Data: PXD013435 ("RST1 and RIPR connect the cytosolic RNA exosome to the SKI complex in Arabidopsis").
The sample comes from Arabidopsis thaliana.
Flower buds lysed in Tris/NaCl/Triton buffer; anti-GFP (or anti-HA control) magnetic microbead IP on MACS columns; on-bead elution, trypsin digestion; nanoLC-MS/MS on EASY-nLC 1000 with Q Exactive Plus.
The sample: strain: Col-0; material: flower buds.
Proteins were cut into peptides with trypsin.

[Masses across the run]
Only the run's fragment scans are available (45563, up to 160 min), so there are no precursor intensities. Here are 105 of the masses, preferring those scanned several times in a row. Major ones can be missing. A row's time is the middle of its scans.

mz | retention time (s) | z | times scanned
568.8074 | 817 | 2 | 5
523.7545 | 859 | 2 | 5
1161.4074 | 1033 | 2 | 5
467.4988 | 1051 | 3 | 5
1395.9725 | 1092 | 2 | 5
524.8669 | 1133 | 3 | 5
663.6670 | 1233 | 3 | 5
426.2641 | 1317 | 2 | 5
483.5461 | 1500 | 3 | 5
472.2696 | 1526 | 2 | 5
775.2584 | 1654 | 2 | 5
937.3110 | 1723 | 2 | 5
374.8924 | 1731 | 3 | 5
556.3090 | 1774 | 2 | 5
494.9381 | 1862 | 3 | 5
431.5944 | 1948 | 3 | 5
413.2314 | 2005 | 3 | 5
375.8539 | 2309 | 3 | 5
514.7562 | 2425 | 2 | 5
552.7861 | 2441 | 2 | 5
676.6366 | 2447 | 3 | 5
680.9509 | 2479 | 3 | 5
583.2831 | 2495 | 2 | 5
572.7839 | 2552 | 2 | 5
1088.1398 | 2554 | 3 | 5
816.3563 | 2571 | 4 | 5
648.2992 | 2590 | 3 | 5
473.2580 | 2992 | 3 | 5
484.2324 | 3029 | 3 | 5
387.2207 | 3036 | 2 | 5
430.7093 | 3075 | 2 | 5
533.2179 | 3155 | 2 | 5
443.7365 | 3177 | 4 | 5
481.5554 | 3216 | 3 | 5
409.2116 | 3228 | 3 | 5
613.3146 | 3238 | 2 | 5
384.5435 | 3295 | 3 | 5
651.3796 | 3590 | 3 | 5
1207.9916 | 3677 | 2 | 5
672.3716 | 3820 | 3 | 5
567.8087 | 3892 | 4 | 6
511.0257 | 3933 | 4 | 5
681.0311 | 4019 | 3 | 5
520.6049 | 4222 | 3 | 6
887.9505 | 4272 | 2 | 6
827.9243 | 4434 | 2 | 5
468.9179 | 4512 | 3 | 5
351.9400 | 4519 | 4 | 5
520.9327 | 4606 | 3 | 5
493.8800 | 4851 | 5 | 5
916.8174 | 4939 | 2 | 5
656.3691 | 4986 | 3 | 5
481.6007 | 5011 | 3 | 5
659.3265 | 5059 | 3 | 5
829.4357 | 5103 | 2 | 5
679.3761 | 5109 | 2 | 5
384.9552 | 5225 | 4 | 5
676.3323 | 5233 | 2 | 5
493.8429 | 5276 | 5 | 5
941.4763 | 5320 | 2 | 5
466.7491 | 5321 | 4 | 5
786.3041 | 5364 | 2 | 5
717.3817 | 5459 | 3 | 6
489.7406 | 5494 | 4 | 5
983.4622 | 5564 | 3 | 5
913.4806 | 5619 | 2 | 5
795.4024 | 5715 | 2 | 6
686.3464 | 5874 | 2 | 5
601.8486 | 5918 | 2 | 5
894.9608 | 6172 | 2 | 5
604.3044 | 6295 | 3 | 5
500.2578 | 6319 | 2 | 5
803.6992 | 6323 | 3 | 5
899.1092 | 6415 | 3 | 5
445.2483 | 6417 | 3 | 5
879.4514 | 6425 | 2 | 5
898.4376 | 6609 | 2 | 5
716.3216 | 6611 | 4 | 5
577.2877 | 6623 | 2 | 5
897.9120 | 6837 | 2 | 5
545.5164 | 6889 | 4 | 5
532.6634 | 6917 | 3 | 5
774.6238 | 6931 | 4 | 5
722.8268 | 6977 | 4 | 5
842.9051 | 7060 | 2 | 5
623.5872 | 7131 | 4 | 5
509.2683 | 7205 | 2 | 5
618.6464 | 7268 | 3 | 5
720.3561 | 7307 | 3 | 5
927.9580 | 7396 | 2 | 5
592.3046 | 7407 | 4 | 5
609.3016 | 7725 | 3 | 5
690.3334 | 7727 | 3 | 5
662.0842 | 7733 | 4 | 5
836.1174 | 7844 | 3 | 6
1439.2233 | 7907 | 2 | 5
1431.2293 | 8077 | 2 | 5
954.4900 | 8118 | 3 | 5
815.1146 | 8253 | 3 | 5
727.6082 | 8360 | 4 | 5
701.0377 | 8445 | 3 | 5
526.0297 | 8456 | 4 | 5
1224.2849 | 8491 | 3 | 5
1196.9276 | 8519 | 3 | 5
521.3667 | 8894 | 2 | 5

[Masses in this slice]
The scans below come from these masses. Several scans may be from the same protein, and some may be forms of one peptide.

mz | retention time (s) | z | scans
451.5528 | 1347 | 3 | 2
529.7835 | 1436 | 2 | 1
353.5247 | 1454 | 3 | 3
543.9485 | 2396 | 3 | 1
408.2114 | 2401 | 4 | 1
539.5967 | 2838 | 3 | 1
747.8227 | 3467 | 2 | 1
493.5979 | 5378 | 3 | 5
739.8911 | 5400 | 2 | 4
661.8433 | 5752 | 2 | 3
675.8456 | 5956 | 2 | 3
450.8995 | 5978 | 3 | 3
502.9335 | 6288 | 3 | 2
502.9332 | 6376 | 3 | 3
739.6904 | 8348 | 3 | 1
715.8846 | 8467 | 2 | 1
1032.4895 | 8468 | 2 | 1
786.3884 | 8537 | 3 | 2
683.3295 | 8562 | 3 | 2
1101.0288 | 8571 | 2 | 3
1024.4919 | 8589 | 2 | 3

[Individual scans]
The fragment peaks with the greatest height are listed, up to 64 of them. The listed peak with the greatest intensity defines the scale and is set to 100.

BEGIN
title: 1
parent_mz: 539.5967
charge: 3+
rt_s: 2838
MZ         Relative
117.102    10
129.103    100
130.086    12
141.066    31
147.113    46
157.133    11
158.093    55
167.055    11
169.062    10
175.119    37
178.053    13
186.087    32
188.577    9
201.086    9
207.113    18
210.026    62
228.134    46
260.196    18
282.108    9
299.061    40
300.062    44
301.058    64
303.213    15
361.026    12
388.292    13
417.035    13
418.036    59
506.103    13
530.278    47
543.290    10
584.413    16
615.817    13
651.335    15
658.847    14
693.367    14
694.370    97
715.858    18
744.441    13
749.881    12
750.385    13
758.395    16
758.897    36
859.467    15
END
Interpretation: NAEAAGNEDC[Carbamidomethyl]PVKIK via the M+1 peak
Certainty: secure, 99%
Also possible: n/a
Fragment assignments:
129.103: y1-18
130.086: y1-17
147.113: y1
158.093: a2
169.062: b2-17
186.087: b2
260.196: y2
388.292: y3
584.413: y5
615.817: y11(2+)
651.335: y12(2+)
715.858: y13(2+)
744.441: y6
859.467: y7

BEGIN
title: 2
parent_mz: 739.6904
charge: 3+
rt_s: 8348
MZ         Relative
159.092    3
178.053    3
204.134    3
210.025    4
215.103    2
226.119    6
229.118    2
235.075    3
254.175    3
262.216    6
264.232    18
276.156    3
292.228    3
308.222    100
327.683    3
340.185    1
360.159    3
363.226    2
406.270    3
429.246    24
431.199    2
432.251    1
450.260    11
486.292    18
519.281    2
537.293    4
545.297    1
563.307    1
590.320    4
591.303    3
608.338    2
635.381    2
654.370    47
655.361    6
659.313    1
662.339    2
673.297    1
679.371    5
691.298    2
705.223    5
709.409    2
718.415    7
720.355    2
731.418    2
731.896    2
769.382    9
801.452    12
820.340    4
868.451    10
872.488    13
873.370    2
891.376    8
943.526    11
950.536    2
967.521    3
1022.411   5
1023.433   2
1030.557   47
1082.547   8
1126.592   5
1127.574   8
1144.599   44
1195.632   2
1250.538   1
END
Interpretation: SM[Oxidation]VDELEAMLDVVDPQPQGK
Certainty: probable, 90%
Also possible: n/a
Fragment assignments:
204.134: y2
235.075: b2
327.683: y6(2+)
429.246: y4
691.298: b6
769.382: y7
820.340: b7
868.451: y8
873.370: b8-18
891.376: b8
967.521: y9
1022.411: b9
1082.547: y10
1195.632: y11
1250.538: b11

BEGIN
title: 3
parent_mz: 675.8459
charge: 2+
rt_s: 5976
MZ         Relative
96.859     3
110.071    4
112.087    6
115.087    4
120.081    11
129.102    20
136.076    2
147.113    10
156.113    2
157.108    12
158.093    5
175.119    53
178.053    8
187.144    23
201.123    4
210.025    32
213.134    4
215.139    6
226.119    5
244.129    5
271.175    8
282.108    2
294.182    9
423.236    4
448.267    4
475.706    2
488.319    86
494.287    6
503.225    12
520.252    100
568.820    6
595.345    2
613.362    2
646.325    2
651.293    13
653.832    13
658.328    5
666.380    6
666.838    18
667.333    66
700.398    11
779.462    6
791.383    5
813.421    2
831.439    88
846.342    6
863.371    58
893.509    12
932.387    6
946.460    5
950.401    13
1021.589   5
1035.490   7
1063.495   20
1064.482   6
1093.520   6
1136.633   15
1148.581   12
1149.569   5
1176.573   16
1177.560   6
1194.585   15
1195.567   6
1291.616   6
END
Interpretation: RTFDMPDSLIR
Certainty: secure, 99%
Also possible: n/a
Fragment assignments:
112.087: immonium R-17
120.081: immonium F
157.108: y1-18
158.093: y1-17
175.119: y1
201.123: internal-SL
271.175: y2-17
475.706: b8(2+)
488.319: y4
503.225: b4-17
520.252: b4
651.293: b5
666.838: precursor-18(2+)
667.333: precursor-17(2+)
700.398: y6
813.421: y7-18
831.439: y7
846.342: b7-17
863.371: b7
932.387: b8-18
946.460: y8
950.401: b8
1035.490: a9
1063.495: b9
1148.581: a10
1176.573: b10
1177.560: y10-17
1194.585: y10

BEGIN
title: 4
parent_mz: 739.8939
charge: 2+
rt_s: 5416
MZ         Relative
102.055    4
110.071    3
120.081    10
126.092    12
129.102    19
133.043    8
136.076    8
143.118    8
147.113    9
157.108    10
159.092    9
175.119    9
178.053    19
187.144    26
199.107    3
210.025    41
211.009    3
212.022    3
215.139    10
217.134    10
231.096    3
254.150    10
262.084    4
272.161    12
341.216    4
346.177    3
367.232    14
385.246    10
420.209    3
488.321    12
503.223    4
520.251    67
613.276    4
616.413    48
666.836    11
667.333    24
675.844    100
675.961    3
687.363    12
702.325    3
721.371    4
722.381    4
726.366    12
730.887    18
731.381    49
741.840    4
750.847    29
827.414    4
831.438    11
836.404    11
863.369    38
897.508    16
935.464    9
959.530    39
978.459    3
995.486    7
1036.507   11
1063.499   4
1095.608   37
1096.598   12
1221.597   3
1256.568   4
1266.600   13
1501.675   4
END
Against scan 3, the neutral mass is about 128.10 Da heavier. Shared peaks include scan 3's b4 and b7. Moved by the same mass: that scan's y4 to 616.413 (y5 here), y7 to 959.530 (y8 here).
Interpretation: RTFDMPDSLIRK
Certainty: probable, 90%
Also possible: n/a
Fragment assignments:
120.081: immonium F
129.102: y1-18
147.113: y1
503.223: b4-17
520.251: b4
616.413: y5
666.836: b11(2+)
730.887: precursor-18(2+)
731.381: precursor-17(2+)
863.369: b7
959.530: y8

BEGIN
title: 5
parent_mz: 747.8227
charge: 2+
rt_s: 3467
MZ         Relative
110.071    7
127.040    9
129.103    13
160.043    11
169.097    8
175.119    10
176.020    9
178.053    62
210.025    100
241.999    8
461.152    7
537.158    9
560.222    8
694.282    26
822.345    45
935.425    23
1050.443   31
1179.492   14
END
Interpretation: VSEEDIQTC[Carbamidomethyl]EER
Certainty: secure, 99%
Also possible: n/a
Fragment assignments:
169.097: b2-18
175.119: y1
461.152: internal-SEED
560.222: b5
694.282: y5
822.345: y6
935.425: y7
1050.443: y8
1179.492: y9

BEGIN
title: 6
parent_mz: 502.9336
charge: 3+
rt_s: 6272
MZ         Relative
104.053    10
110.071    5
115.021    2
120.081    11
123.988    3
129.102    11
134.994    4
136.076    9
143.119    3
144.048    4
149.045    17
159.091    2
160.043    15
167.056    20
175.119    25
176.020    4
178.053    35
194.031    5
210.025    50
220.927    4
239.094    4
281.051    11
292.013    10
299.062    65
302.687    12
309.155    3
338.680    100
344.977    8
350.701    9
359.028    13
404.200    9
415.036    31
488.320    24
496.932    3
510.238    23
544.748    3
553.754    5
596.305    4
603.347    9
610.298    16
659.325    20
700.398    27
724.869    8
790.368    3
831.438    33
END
Against scan 3, this peptide measures about 156.10 Da heavier. Recurring here: that scan's y1, y4, y6 and y7. Shifted by that mass, divided by the ion's charge: that scan's b8(2+) to 553.754 (b9(2+) here).
Interpretation: RRTFDMPDSLIR
Certainty: secure, 99%
Also possible: n/a
Fragment assignments:
104.053: immonium M
120.081: immonium F
175.119: y1
338.680: b5(2+)
350.701: y6(2+)
404.200: b6(2+)
488.320: y4
496.932: precursor-18(3+)
510.238: b8(2+)
544.748: b9-18(2+)
553.754: b9(2+)
603.347: y5
610.298: b10(2+)
659.325: b5-17
700.398: y6
790.368: b6-17
831.438: y7

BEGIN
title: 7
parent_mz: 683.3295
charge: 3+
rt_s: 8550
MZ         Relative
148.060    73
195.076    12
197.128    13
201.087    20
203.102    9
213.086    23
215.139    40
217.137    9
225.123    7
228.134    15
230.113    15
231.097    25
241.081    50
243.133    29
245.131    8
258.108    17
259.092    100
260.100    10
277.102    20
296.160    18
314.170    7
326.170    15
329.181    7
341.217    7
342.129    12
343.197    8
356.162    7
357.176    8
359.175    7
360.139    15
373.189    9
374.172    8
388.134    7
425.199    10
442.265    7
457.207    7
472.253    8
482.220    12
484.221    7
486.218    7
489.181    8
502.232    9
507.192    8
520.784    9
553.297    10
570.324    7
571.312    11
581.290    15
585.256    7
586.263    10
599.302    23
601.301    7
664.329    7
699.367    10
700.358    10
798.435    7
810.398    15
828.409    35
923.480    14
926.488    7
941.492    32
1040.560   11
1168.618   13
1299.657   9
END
Interpretation: EIAEGVTQIVQMLETEEE
Certainty: secure, 99%
Also possible: n/a
Fragment assignments:
148.060: y1
201.087: internal-AE
203.102: internal-ET-28
213.086: internal-ET-18
215.139: a2
217.137: internal-ML-28
225.123: b2-18
228.134: internal-VQ
230.113: internal-TQ
231.097: internal-ET
243.133: b2
245.131: internal-ML
258.108: internal-AEG
259.092: y2-18
277.102: y2
296.160: b3-18
314.170: b3
329.181: internal-VTQ
341.217: internal-QIV
342.129: internal-ETE-18
343.197: internal-TQI
356.162: internal-MLE-18
357.176: internal-AEGV
359.175: internal-VQM
360.139: internal-ETE
373.189: internal-QML
374.172: internal-MLE
388.134: y3-18
425.199: b4-18
442.265: internal-VTQI
482.220: b5-18
489.181: y4-18
502.232: internal-QMLE
507.192: y4
581.290: b6-18
599.302: b6
810.398: b8-18
828.409: b8
923.480: b9-18
941.492: b9
1040.560: b10
1168.618: b11
1299.657: b12

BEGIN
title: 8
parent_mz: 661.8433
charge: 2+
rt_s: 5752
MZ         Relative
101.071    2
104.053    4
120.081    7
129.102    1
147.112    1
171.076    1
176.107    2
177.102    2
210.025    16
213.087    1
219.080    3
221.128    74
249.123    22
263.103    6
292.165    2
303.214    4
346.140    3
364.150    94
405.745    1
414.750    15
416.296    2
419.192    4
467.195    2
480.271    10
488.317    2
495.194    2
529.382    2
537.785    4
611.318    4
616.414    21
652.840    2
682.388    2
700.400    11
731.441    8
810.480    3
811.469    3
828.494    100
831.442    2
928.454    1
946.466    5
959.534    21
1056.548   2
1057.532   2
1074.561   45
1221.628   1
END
Relative to scan 4, this peptide measures about 156.10 Da lighter. The peaks in common include scan 4's y1, y5 and y8. Moved by the same mass: scan 4's b4 to 364.150 (b3 here).
Interpretation: TFDMPDSLIRK
Certainty: secure, 99%
Also possible: n/a
Fragment assignments:
104.053: immonium M
120.081: immonium F
129.102: y1-18
147.112: y1
213.087: internal-PD
221.128: a2
249.123: b2
263.103: internal-FD
303.214: y2
346.140: b3-18
364.150: b3
405.745: y7-18(2+)
414.750: y7(2+)
416.296: y3
467.195: a4
480.271: y8(2+)
495.194: b4
529.382: y4
537.785: y9(2+)
611.318: y10(2+)
616.414: y5
652.840: precursor-18(2+)
682.388: internal-PDSLIR
731.441: y6
810.480: y7-18
811.469: y7-17
828.494: y7
959.534: y8
1056.548: y9-18
1057.532: y9-17
1074.561: y9
1221.628: y10

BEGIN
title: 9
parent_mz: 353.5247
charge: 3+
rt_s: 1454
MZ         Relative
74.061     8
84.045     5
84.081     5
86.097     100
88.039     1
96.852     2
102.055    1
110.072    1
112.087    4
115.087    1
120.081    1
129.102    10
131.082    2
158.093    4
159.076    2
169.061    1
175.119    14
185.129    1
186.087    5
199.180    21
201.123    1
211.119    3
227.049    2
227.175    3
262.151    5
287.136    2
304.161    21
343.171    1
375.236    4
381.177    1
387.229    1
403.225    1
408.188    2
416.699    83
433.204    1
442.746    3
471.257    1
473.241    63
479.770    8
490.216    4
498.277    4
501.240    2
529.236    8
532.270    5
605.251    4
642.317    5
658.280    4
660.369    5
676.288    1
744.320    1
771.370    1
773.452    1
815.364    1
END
Interpretation: LIARDGEER
Certainty: secure, 99%
Also possible: n/a
Fragment assignments:
84.045: immonium E-18
86.097: immonium L/I
88.039: immonium D
102.055: immonium E
112.087: immonium R-17
158.093: y1-17
175.119: y1
185.129: internal-IA
199.180: a2
227.175: b2
287.136: y2-17
304.161: y2
343.171: internal-ARD
381.177: y6(2+)
408.188: y7-17(2+)
416.699: y7(2+)
433.204: y3
473.241: y8(2+)
605.251: y5
744.320: y6-17
815.364: y7-17

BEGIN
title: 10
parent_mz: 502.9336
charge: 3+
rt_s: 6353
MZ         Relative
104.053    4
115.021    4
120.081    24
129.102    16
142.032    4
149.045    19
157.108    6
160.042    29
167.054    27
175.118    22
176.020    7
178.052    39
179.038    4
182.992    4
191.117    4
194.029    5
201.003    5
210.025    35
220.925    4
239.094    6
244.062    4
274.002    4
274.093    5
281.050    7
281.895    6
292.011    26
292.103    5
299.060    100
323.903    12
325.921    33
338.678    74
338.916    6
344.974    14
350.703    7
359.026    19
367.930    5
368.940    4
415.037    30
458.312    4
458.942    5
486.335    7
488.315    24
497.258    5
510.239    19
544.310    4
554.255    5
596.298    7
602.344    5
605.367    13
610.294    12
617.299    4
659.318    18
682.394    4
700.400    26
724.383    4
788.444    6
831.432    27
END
Same precursor as scan 6. Shared peaks include scan 6's b5(2+), b8(2+), b10(2+), y1, y4, y6, y6(2+) and y7.
Interpretation: RRTFDMPDSLIR
Certainty: secure, 99%
Also possible: n/a
Fragment assignments:
104.053: immonium M
120.081: immonium F
157.108: b2(2+)
175.118: y1
338.678: b5(2+)
350.703: y6(2+)
488.315: y4
497.258: precursor-17(3+)
510.239: b8(2+)
610.294: b10(2+)
659.318: b5-17
682.394: y6-18
700.400: y6
831.432: y7

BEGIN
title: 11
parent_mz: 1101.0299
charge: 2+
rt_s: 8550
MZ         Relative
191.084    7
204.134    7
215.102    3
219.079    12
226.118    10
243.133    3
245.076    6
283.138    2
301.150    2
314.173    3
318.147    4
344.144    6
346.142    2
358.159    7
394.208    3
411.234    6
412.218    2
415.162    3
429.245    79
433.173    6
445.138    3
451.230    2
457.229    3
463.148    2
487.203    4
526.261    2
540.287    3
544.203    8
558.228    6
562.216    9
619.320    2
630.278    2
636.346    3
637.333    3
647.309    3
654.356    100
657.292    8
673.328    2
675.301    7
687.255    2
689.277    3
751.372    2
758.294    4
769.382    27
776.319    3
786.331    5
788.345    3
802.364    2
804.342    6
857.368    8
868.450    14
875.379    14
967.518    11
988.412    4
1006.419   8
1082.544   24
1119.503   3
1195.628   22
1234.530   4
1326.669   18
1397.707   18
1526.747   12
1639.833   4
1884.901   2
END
Against scan 2, the neutral mass is about 16.00 Da lighter. Recurring here: scan 2's y2, y4, y7, y8, y9, y10 and y11. Shifted by that mass: scan 2's b6 to 675.301, b7 to 804.342, b8 to 875.379, b9 to 1006.419, b11 to 1234.530.
Interpretation: SMVDELEAMLDVVDPQPQGK
Certainty: secure, 99%
Also possible: n/a
Fragment assignments:
191.084: a2
204.134: y2
215.102: internal-VD
219.079: b2
226.118: internal-PQ
243.133: internal-EL
245.076: internal-DE
283.138: internal-PQG
318.147: b3
344.144: internal-VDE
346.142: internal-MVD
358.159: internal-DEL
411.234: y4-18
412.218: y4-17
415.162: b4-18
429.245: y4
433.173: b4
451.230: internal-PQPQ
457.229: internal-VDEL
487.203: internal-DELE
544.203: b5-18
562.216: b5
637.333: y6-17
647.309: a6
654.356: y6
657.292: b6-18
675.301: b6
751.372: y7-18
769.382: y7
786.331: b7-18
804.342: b7
857.368: b8-18
868.450: y8
875.379: b8
967.518: y9
988.412: b9-18
1006.419: b9
1082.544: y10
1119.503: b10
1195.628: y11
1234.530: b11
1326.669: y12
1397.707: y13
1526.747: y14
1639.833: y15

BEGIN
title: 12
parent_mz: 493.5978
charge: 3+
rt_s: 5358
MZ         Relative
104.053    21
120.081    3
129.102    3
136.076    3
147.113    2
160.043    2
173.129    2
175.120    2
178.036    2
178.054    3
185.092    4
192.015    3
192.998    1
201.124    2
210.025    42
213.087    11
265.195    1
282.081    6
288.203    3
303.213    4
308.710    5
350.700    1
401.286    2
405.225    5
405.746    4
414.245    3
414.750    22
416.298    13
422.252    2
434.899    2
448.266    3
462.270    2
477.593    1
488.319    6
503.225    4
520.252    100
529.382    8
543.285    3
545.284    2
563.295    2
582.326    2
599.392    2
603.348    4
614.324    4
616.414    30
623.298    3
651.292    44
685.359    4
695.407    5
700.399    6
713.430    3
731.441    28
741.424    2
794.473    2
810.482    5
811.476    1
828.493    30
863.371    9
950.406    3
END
Same neutral mass as scan 4, at another charge. Recurring here: scan 4's b4, b7, y1 and y5.
Interpretation: RTFDMPDSLIRK
Certainty: secure, 99%
Also possible: n/a
Fragment assignments:
104.053: immonium M
120.081: immonium F
129.102: y1-18
147.113: y1
173.129: internal-SL-28
185.092: internal-PD-28
201.124: internal-SL
213.087: internal-PD
265.195: y4(2+)
303.213: y2
308.710: y5(2+)
405.225: b3
405.746: y7-18(2+)
414.750: y7(2+)
416.298: y3
503.225: b4-17
520.252: b4
529.382: y4
599.392: y5-17
616.414: y5
623.298: a5
651.292: b5
713.430: y6-18
731.441: y6
810.482: y7-18
828.493: y7
863.371: b7
950.406: b8

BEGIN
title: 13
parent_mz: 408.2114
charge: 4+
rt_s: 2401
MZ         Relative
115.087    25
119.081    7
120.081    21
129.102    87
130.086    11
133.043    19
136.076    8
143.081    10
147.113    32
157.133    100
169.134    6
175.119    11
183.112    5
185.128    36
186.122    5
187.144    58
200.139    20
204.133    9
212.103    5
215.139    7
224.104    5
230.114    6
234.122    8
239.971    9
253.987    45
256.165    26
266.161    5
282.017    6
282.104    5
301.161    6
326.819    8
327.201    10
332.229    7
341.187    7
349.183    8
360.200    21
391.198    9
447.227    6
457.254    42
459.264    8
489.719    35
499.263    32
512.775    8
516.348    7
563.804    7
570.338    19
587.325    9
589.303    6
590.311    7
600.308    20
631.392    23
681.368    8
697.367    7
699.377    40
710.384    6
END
Interpretation: AIAAC[Carbamidomethyl]TETIETHKGK
Certainty: secure, 99%
Also possible: n/a
Fragment assignments:
129.102: y1-18
130.086: y1-17
133.043: immonium C(cam)
147.113: y1
157.133: a2
185.128: b2
186.122: y2-18
204.133: y2
256.165: b3
327.201: b4
332.229: y3
341.187: y6-18(2+)
457.254: y8(2+)
512.775: y9-18(2+)
570.338: y5
681.368: y6-18
699.377: y6

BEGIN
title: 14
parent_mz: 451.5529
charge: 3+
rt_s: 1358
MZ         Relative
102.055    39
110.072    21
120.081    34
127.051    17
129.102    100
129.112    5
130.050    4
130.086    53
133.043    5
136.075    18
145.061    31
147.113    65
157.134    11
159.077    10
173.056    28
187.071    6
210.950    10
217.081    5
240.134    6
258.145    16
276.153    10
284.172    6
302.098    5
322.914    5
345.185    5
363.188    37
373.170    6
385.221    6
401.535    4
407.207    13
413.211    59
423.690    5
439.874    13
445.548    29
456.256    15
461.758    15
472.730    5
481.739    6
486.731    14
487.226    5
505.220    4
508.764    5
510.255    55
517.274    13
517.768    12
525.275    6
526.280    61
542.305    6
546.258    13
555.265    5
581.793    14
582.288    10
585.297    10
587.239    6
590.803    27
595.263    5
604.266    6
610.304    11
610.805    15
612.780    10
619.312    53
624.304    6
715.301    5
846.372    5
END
Interpretation: DGEERQKFSEK
Certainty: secure, 99%
Also possible: n/a
Fragment assignments:
102.055: immonium E
120.081: immonium F
129.102: y1-18
130.086: y1-17
145.061: a2
147.113: y1
159.077: internal-GE-28
173.056: b2
187.071: internal-GE
217.081: internal-SE
258.145: y2-18
276.153: y2
302.098: b3
363.188: y3
413.211: y10(3+)
445.548: precursor-18(3+)
461.758: y7(2+)
486.731: b8-18(2+)
487.226: b8-17(2+)
510.255: y4
517.274: y8-18(2+)
517.768: y8-17(2+)
526.280: y8(2+)
542.305: internal-ERQK
581.793: y9-18(2+)
582.288: y9-17(2+)
587.239: b5
590.803: y9(2+)
595.263: b10-17(2+)
610.304: y10-18(2+)
610.805: y10-17(2+)
619.312: y10(2+)
715.301: b6

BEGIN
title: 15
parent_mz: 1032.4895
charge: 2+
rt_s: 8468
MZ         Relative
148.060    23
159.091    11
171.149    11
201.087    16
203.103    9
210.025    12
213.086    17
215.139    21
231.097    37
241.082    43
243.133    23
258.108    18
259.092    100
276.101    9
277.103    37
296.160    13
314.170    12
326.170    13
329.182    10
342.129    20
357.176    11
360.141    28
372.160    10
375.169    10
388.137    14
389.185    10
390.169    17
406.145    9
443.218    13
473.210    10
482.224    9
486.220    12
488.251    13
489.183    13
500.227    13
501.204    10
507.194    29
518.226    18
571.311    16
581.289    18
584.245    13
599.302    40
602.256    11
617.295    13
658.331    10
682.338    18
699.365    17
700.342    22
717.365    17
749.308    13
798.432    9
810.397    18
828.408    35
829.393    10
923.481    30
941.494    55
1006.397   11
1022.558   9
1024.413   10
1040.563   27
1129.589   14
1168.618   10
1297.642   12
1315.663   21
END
Compared with scan 7, this peptide measures about 16.00 Da heavier. The peaks in common include scan 7's b6, b8, b9, b10, b11, y1, y2 and y4. Moved by the same mass: that scan's b12 to 1315.663.
Interpretation: EIAEGVTQIVQM[Oxidation]LETEEE
Certainty: secure, 99%
Also possible: n/a
Fragment assignments:
148.060: y1
201.087: internal-AE
203.103: internal-ET-28
213.086: internal-ET-18
215.139: a2
231.097: internal-ET
243.133: b2
258.108: internal-AEG
259.092: y2-18
276.101: internal-QM[Oxidation]
277.103: y2
296.160: b3-18
314.170: b3
329.182: internal-VTQ
342.129: internal-ETE-18
357.176: internal-AEGV
360.141: internal-ETE
372.160: internal-M[Oxidation]LE-18
375.169: internal-VQM[Oxidation]
388.137: y3-18
389.185: internal-QM[Oxidation]L
390.169: internal-M[Oxidation]LE
406.145: y3
443.218: b4
482.224: b5-18
488.251: internal-IVQM[Oxidation]
489.183: y4-18
507.194: y4
518.226: internal-QM[Oxidation]LE
571.311: a6
581.289: b6-18
599.302: b6
682.338: b7-18
700.342: b7
810.397: b8-18
828.408: b8
923.481: b9-18
941.494: b9
1006.397: y8-18
1022.558: b10-18
1024.413: y8
1040.563: b10
1168.618: b11
1297.642: b12-18
1315.663: b12

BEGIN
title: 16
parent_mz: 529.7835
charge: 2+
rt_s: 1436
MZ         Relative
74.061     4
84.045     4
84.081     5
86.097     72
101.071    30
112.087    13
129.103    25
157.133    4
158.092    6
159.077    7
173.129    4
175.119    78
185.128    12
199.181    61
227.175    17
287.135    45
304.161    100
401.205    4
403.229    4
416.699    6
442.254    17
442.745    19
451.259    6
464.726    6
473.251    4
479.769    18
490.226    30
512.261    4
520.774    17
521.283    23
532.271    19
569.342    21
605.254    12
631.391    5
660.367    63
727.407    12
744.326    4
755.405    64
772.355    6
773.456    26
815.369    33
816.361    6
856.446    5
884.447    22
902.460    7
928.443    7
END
Same neutral mass as scan 9, in a different charge state and at about the same time. Recurring here: scan 9's b2, y1, y2, y5 and y7(2+).
Interpretation: LIARDGEER
Certainty: secure, 98%
Also possible: n/a
Fragment assignments:
84.045: immonium E-18
86.097: immonium L/I
112.087: immonium R-17
157.133: internal-IA-28
158.092: y1-17
175.119: y1
185.128: internal-IA
199.181: a2
227.175: b2
287.135: y2-17
304.161: y2
416.699: y7(2+)
464.726: y8-17(2+)
490.226: y4
520.774: precursor-18(2+)
569.342: b5
605.254: y5
727.407: a7
744.326: y6-17
755.405: b7
815.369: y7-17
884.447: b8
928.443: y8-17
Probable co-eluting peptide: TGQIKEVER [z=2] - b2 159.077, y3 403.229, y4 532.271, y5 660.367, y6 773.456

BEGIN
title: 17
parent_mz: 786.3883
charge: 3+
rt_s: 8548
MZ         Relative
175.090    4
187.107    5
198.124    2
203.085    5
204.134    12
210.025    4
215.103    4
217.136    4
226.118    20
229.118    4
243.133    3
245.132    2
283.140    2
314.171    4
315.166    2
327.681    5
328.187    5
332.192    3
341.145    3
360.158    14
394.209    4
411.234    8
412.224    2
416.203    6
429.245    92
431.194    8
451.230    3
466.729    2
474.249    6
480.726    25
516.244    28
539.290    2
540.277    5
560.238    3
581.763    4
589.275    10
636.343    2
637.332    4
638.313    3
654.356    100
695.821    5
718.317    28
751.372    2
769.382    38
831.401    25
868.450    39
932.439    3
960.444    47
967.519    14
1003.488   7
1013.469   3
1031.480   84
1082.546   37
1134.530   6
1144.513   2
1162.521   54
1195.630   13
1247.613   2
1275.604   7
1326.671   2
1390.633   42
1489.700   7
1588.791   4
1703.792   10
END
Relative to scan 11, the neutral mass is about 156.10 Da heavier. Recurring here: scan 11's y4, y6, y7, y8, y9, y10, y11 and y12. Moved by the same mass: that scan's b3 to 474.249 (b4 here), b4 to 589.275 (b5 here), b5 to 718.317 (b6 here), b6 to 831.401 (b7 here), b7 to 960.444 (b8 here).
Interpretation: RSMVDELEAMLDVVDPQPQGK
Certainty: secure, 99%
Also possible: n/a
Fragment assignments:
175.090: internal-AM-28
187.107: y2-17
198.124: internal-PQ-28
203.085: internal-AM
204.134: y2
215.103: internal-VD
217.136: internal-ML-28
226.118: internal-PQ
229.118: b4-17(2+)
243.133: internal-EL
245.132: internal-ML
283.140: internal-PQG
314.171: internal-LEA
315.166: y3-17
327.681: y6(2+)
328.187: internal-LDV
332.192: y3
341.145: internal-DPQ
360.158: internal-MLD
411.234: y4-18
416.203: b7(2+)
429.245: y4
431.194: internal-AMLD
451.230: internal-PQPQ
474.249: b4
480.726: b8(2+)
516.244: b9(2+)
540.277: y5-17
581.763: b10(2+)
589.275: b5
637.332: y6-17
654.356: y6
695.821: b12(2+)
718.317: b6
751.372: y7-18
769.382: y7
831.401: b7
868.450: y8
960.444: b8
967.519: y9
1003.488: a9
1031.480: b9
1082.546: y10
1134.530: a10
1144.513: b10-18
1162.521: b10
1195.630: y11
1247.613: a11
1275.604: b11
1326.671: y12
1390.633: b12
1489.700: b13
1703.792: b15

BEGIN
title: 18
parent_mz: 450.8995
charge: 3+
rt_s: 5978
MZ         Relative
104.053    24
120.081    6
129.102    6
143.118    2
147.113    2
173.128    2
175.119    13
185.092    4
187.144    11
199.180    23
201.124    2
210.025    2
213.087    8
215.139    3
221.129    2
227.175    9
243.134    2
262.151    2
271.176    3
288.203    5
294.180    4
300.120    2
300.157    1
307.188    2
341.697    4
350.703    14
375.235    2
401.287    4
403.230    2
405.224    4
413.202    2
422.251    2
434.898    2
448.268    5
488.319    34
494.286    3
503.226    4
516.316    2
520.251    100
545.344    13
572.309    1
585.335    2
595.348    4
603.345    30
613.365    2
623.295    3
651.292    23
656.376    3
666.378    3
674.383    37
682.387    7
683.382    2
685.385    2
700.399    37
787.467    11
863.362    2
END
The same neutral mass as scan 3, in a different charge state and at about the same time. The peaks in common include scan 3's b4, b5, y1, y4 and y6.
Interpretation: RTFDMPDSLIR
Certainty: secure, 99%
Also possible: n/a
Fragment assignments:
104.053: immonium M
120.081: immonium F
173.128: internal-SL-28
175.119: y1
185.092: internal-PD-28
199.180: internal-LI-28
201.124: internal-SL
213.087: internal-PD
227.175: internal-LI
271.176: y2-17
288.203: y2
300.120: internal-PDS
341.697: y6-18(2+)
350.703: y6(2+)
401.287: y3
405.224: b3
413.202: internal-PDSL
488.319: y4
503.226: b4-17
520.251: b4
585.335: y5-18
603.345: y5
623.295: a5
651.292: b5
682.387: y6-18
700.399: y6

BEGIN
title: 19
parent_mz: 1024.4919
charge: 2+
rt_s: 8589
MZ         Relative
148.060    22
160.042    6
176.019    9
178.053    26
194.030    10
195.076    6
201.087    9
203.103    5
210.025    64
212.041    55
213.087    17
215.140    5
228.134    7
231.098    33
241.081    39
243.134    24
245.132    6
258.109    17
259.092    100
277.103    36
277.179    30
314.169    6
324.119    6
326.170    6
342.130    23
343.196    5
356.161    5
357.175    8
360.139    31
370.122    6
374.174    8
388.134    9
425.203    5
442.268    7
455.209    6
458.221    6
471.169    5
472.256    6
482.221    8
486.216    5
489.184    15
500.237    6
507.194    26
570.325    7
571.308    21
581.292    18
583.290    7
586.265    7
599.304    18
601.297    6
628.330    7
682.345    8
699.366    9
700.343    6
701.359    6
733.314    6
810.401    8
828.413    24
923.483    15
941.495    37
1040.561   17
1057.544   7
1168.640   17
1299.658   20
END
Same neutral mass as scan 7, in a different charge state. The peaks in common include that scan's b6, b8, b9, b10, b12, y1, y2 and y4.
Interpretation: EIAEGVTQIVQMLETEEE
Certainty: secure, 99%
Also possible: n/a
Fragment assignments:
148.060: y1
201.087: internal-AE
203.103: internal-ET-28
213.087: internal-ET-18
215.140: a2
228.134: internal-VQ
231.098: internal-ET
243.134: b2
245.132: internal-ML
258.109: internal-AEG
259.092: y2-18
277.103: y2
314.169: b3
342.130: internal-ETE-18
343.196: internal-TQI
356.161: internal-MLE-18
357.175: internal-AEGV
360.139: internal-ETE
374.174: internal-MLE
388.134: y3-18
425.203: b4-18
442.268: internal-VTQI
472.256: internal-IVQM
482.221: b5-18
489.184: y4-18
500.237: b5
507.194: y4
571.308: a6
581.292: b6-18
599.304: b6
682.345: b7-18
700.343: b7
810.401: b8-18
828.413: b8
923.483: b9-18
941.495: b9
1040.561: b10
1299.658: b12

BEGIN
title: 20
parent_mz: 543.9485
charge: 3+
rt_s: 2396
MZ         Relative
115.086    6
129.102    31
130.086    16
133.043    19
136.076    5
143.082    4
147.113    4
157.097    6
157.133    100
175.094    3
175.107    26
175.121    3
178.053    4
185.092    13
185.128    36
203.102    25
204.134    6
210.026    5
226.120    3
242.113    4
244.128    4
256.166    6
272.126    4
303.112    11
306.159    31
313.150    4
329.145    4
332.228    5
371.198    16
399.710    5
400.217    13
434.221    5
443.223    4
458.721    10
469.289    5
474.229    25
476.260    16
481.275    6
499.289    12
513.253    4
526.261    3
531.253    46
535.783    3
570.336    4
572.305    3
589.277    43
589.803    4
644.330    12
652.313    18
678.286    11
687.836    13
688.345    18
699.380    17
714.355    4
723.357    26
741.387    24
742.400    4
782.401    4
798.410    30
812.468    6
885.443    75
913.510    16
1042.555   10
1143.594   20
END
The same neutral mass as scan 13, at another charge and at about the same time. Shared peaks include scan 13's b2, b3, y1, y2, y3, y5 and y6.
Interpretation: AIAAC[Carbamidomethyl]TETIETHKGK
Certainty: secure, 99%
Also possible: n/a
Fragment assignments:
129.102: y1-18
130.086: y1-17
133.043: immonium C(cam)
147.113: y1
157.133: a2
185.128: b2
204.134: y2
256.166: b3
303.112: internal-AAC[Carbamidomethyl]
332.228: y3
469.289: y4
570.336: y5
572.305: y10(2+)
652.313: y11(2+)
687.836: y12(2+)
699.380: y6
714.355: y13-18(2+)
723.357: y13(2+)
812.468: y7
913.510: y8
1042.555: y9
1143.594: y10
Probable co-eluting peptide: TTSGPLGPSDR [z=2] - y1 175.121, b2 203.102, y4 474.229, y5 531.253, y7 741.387, y8 798.410, y9 885.443

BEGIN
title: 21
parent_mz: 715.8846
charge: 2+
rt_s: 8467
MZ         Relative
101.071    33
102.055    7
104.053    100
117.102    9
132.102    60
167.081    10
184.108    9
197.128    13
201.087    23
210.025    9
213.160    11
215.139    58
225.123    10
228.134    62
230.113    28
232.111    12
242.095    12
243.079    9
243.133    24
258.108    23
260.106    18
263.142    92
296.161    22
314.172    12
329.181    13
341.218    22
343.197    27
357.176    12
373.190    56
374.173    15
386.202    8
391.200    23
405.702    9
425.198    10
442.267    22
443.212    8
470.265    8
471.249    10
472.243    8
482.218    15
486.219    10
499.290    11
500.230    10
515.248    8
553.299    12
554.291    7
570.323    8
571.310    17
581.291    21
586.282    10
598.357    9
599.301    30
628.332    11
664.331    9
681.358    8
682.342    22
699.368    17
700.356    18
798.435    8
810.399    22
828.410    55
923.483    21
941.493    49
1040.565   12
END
Relative to scan 7, the neutral mass is about 617.21 Da lighter. Recurring here: scan 7's b2, b3, b6, b8, b9 and b10.
Interpretation: EIAEGVTQIVQML
Certainty: secure, 99%
Also possible: n/a
Fragment assignments:
101.071: immonium Q
102.055: a1
104.053: immonium M
132.102: y1
201.087: internal-AE
213.160: internal-IV
215.139: a2
225.123: b2-18
228.134: internal-VQ
230.113: internal-TQ
232.111: internal-QM-28
243.133: b2
258.108: internal-AEG
260.106: internal-QM
263.142: y2
296.161: b3-18
314.172: b3
329.181: internal-VTQ
341.218: internal-QIV
343.197: internal-TQI
357.176: internal-AEGV
373.190: y3-18
374.173: y3-17
386.202: internal-GVTQ
391.200: y3
425.198: b4-18
442.267: internal-VTQI
443.212: b4
472.243: a5
482.218: b5-18
500.230: b5
571.310: a6
581.291: b6-18
599.301: b6
682.342: b7-18
700.356: b7
810.399: b8-18
828.410: b8
923.483: b9-18
941.493: b9
1040.565: b10

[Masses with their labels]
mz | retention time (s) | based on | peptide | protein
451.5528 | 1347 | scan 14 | DGEERQKFSEK | BAG7
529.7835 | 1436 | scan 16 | LIARDGEER | BAG7
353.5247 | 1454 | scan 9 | LIARDGEER | BAG7
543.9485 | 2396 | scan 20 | AIAAC[Carbamidomethyl]TETIETHKGK | At2g40290
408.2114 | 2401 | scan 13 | AIAAC[Carbamidomethyl]TETIETHKGK | At2g40290
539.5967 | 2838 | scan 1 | NAEAAGNEDC[Carbamidomethyl]PVKIK via the M+1 peak | At2g40290
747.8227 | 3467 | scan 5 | VSEEDIQTC[Carbamidomethyl]EER | At2g40290
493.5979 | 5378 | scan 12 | RTFDMPDSLIRK | BAG7
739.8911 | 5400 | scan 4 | RTFDMPDSLIRK | BAG7
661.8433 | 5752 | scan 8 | TFDMPDSLIRK | BAG7
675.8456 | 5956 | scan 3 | RTFDMPDSLIR | BAG7
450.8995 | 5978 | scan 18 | RTFDMPDSLIR | BAG7
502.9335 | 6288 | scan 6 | RRTFDMPDSLIR | BAG7
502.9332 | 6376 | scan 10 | RRTFDMPDSLIR | BAG7
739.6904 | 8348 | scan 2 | SM[Oxidation]VDELEAMLDVVDPQPQGK | BAG7
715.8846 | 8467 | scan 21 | EIAEGVTQIVQML | BAG7
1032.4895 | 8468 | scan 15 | EIAEGVTQIVQM[Oxidation]LETEEE | BAG7
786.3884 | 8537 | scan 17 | RSMVDELEAMLDVVDPQPQGK | BAG7
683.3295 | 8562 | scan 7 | EIAEGVTQIVQMLETEEE | BAG7
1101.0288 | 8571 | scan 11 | SMVDELEAMLDVVDPQPQGK | BAG7
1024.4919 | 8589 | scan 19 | EIAEGVTQIVQMLETEEE | BAG7

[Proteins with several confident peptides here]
- Scans 1, 5, 13 and 20: 3 peptides of Eukaryotic translation initiation factor 2 subunit alpha homolog (At2g40290, Q9SIZ2). These scans cover residues 94-105, 230-244 and 270-284 of its 344 residues.
- Scans 2, 3, 4, 6, 7, 8, 9, 10, 11, 12, 14, 15, 16, 17, 18, 19 and 21: 10 peptides of BAG family molecular chaperone regulator 7 (BAG7, Q9LVA0). These scans cover residues 353-367, 390-410 and 416-446 of its 446 residues.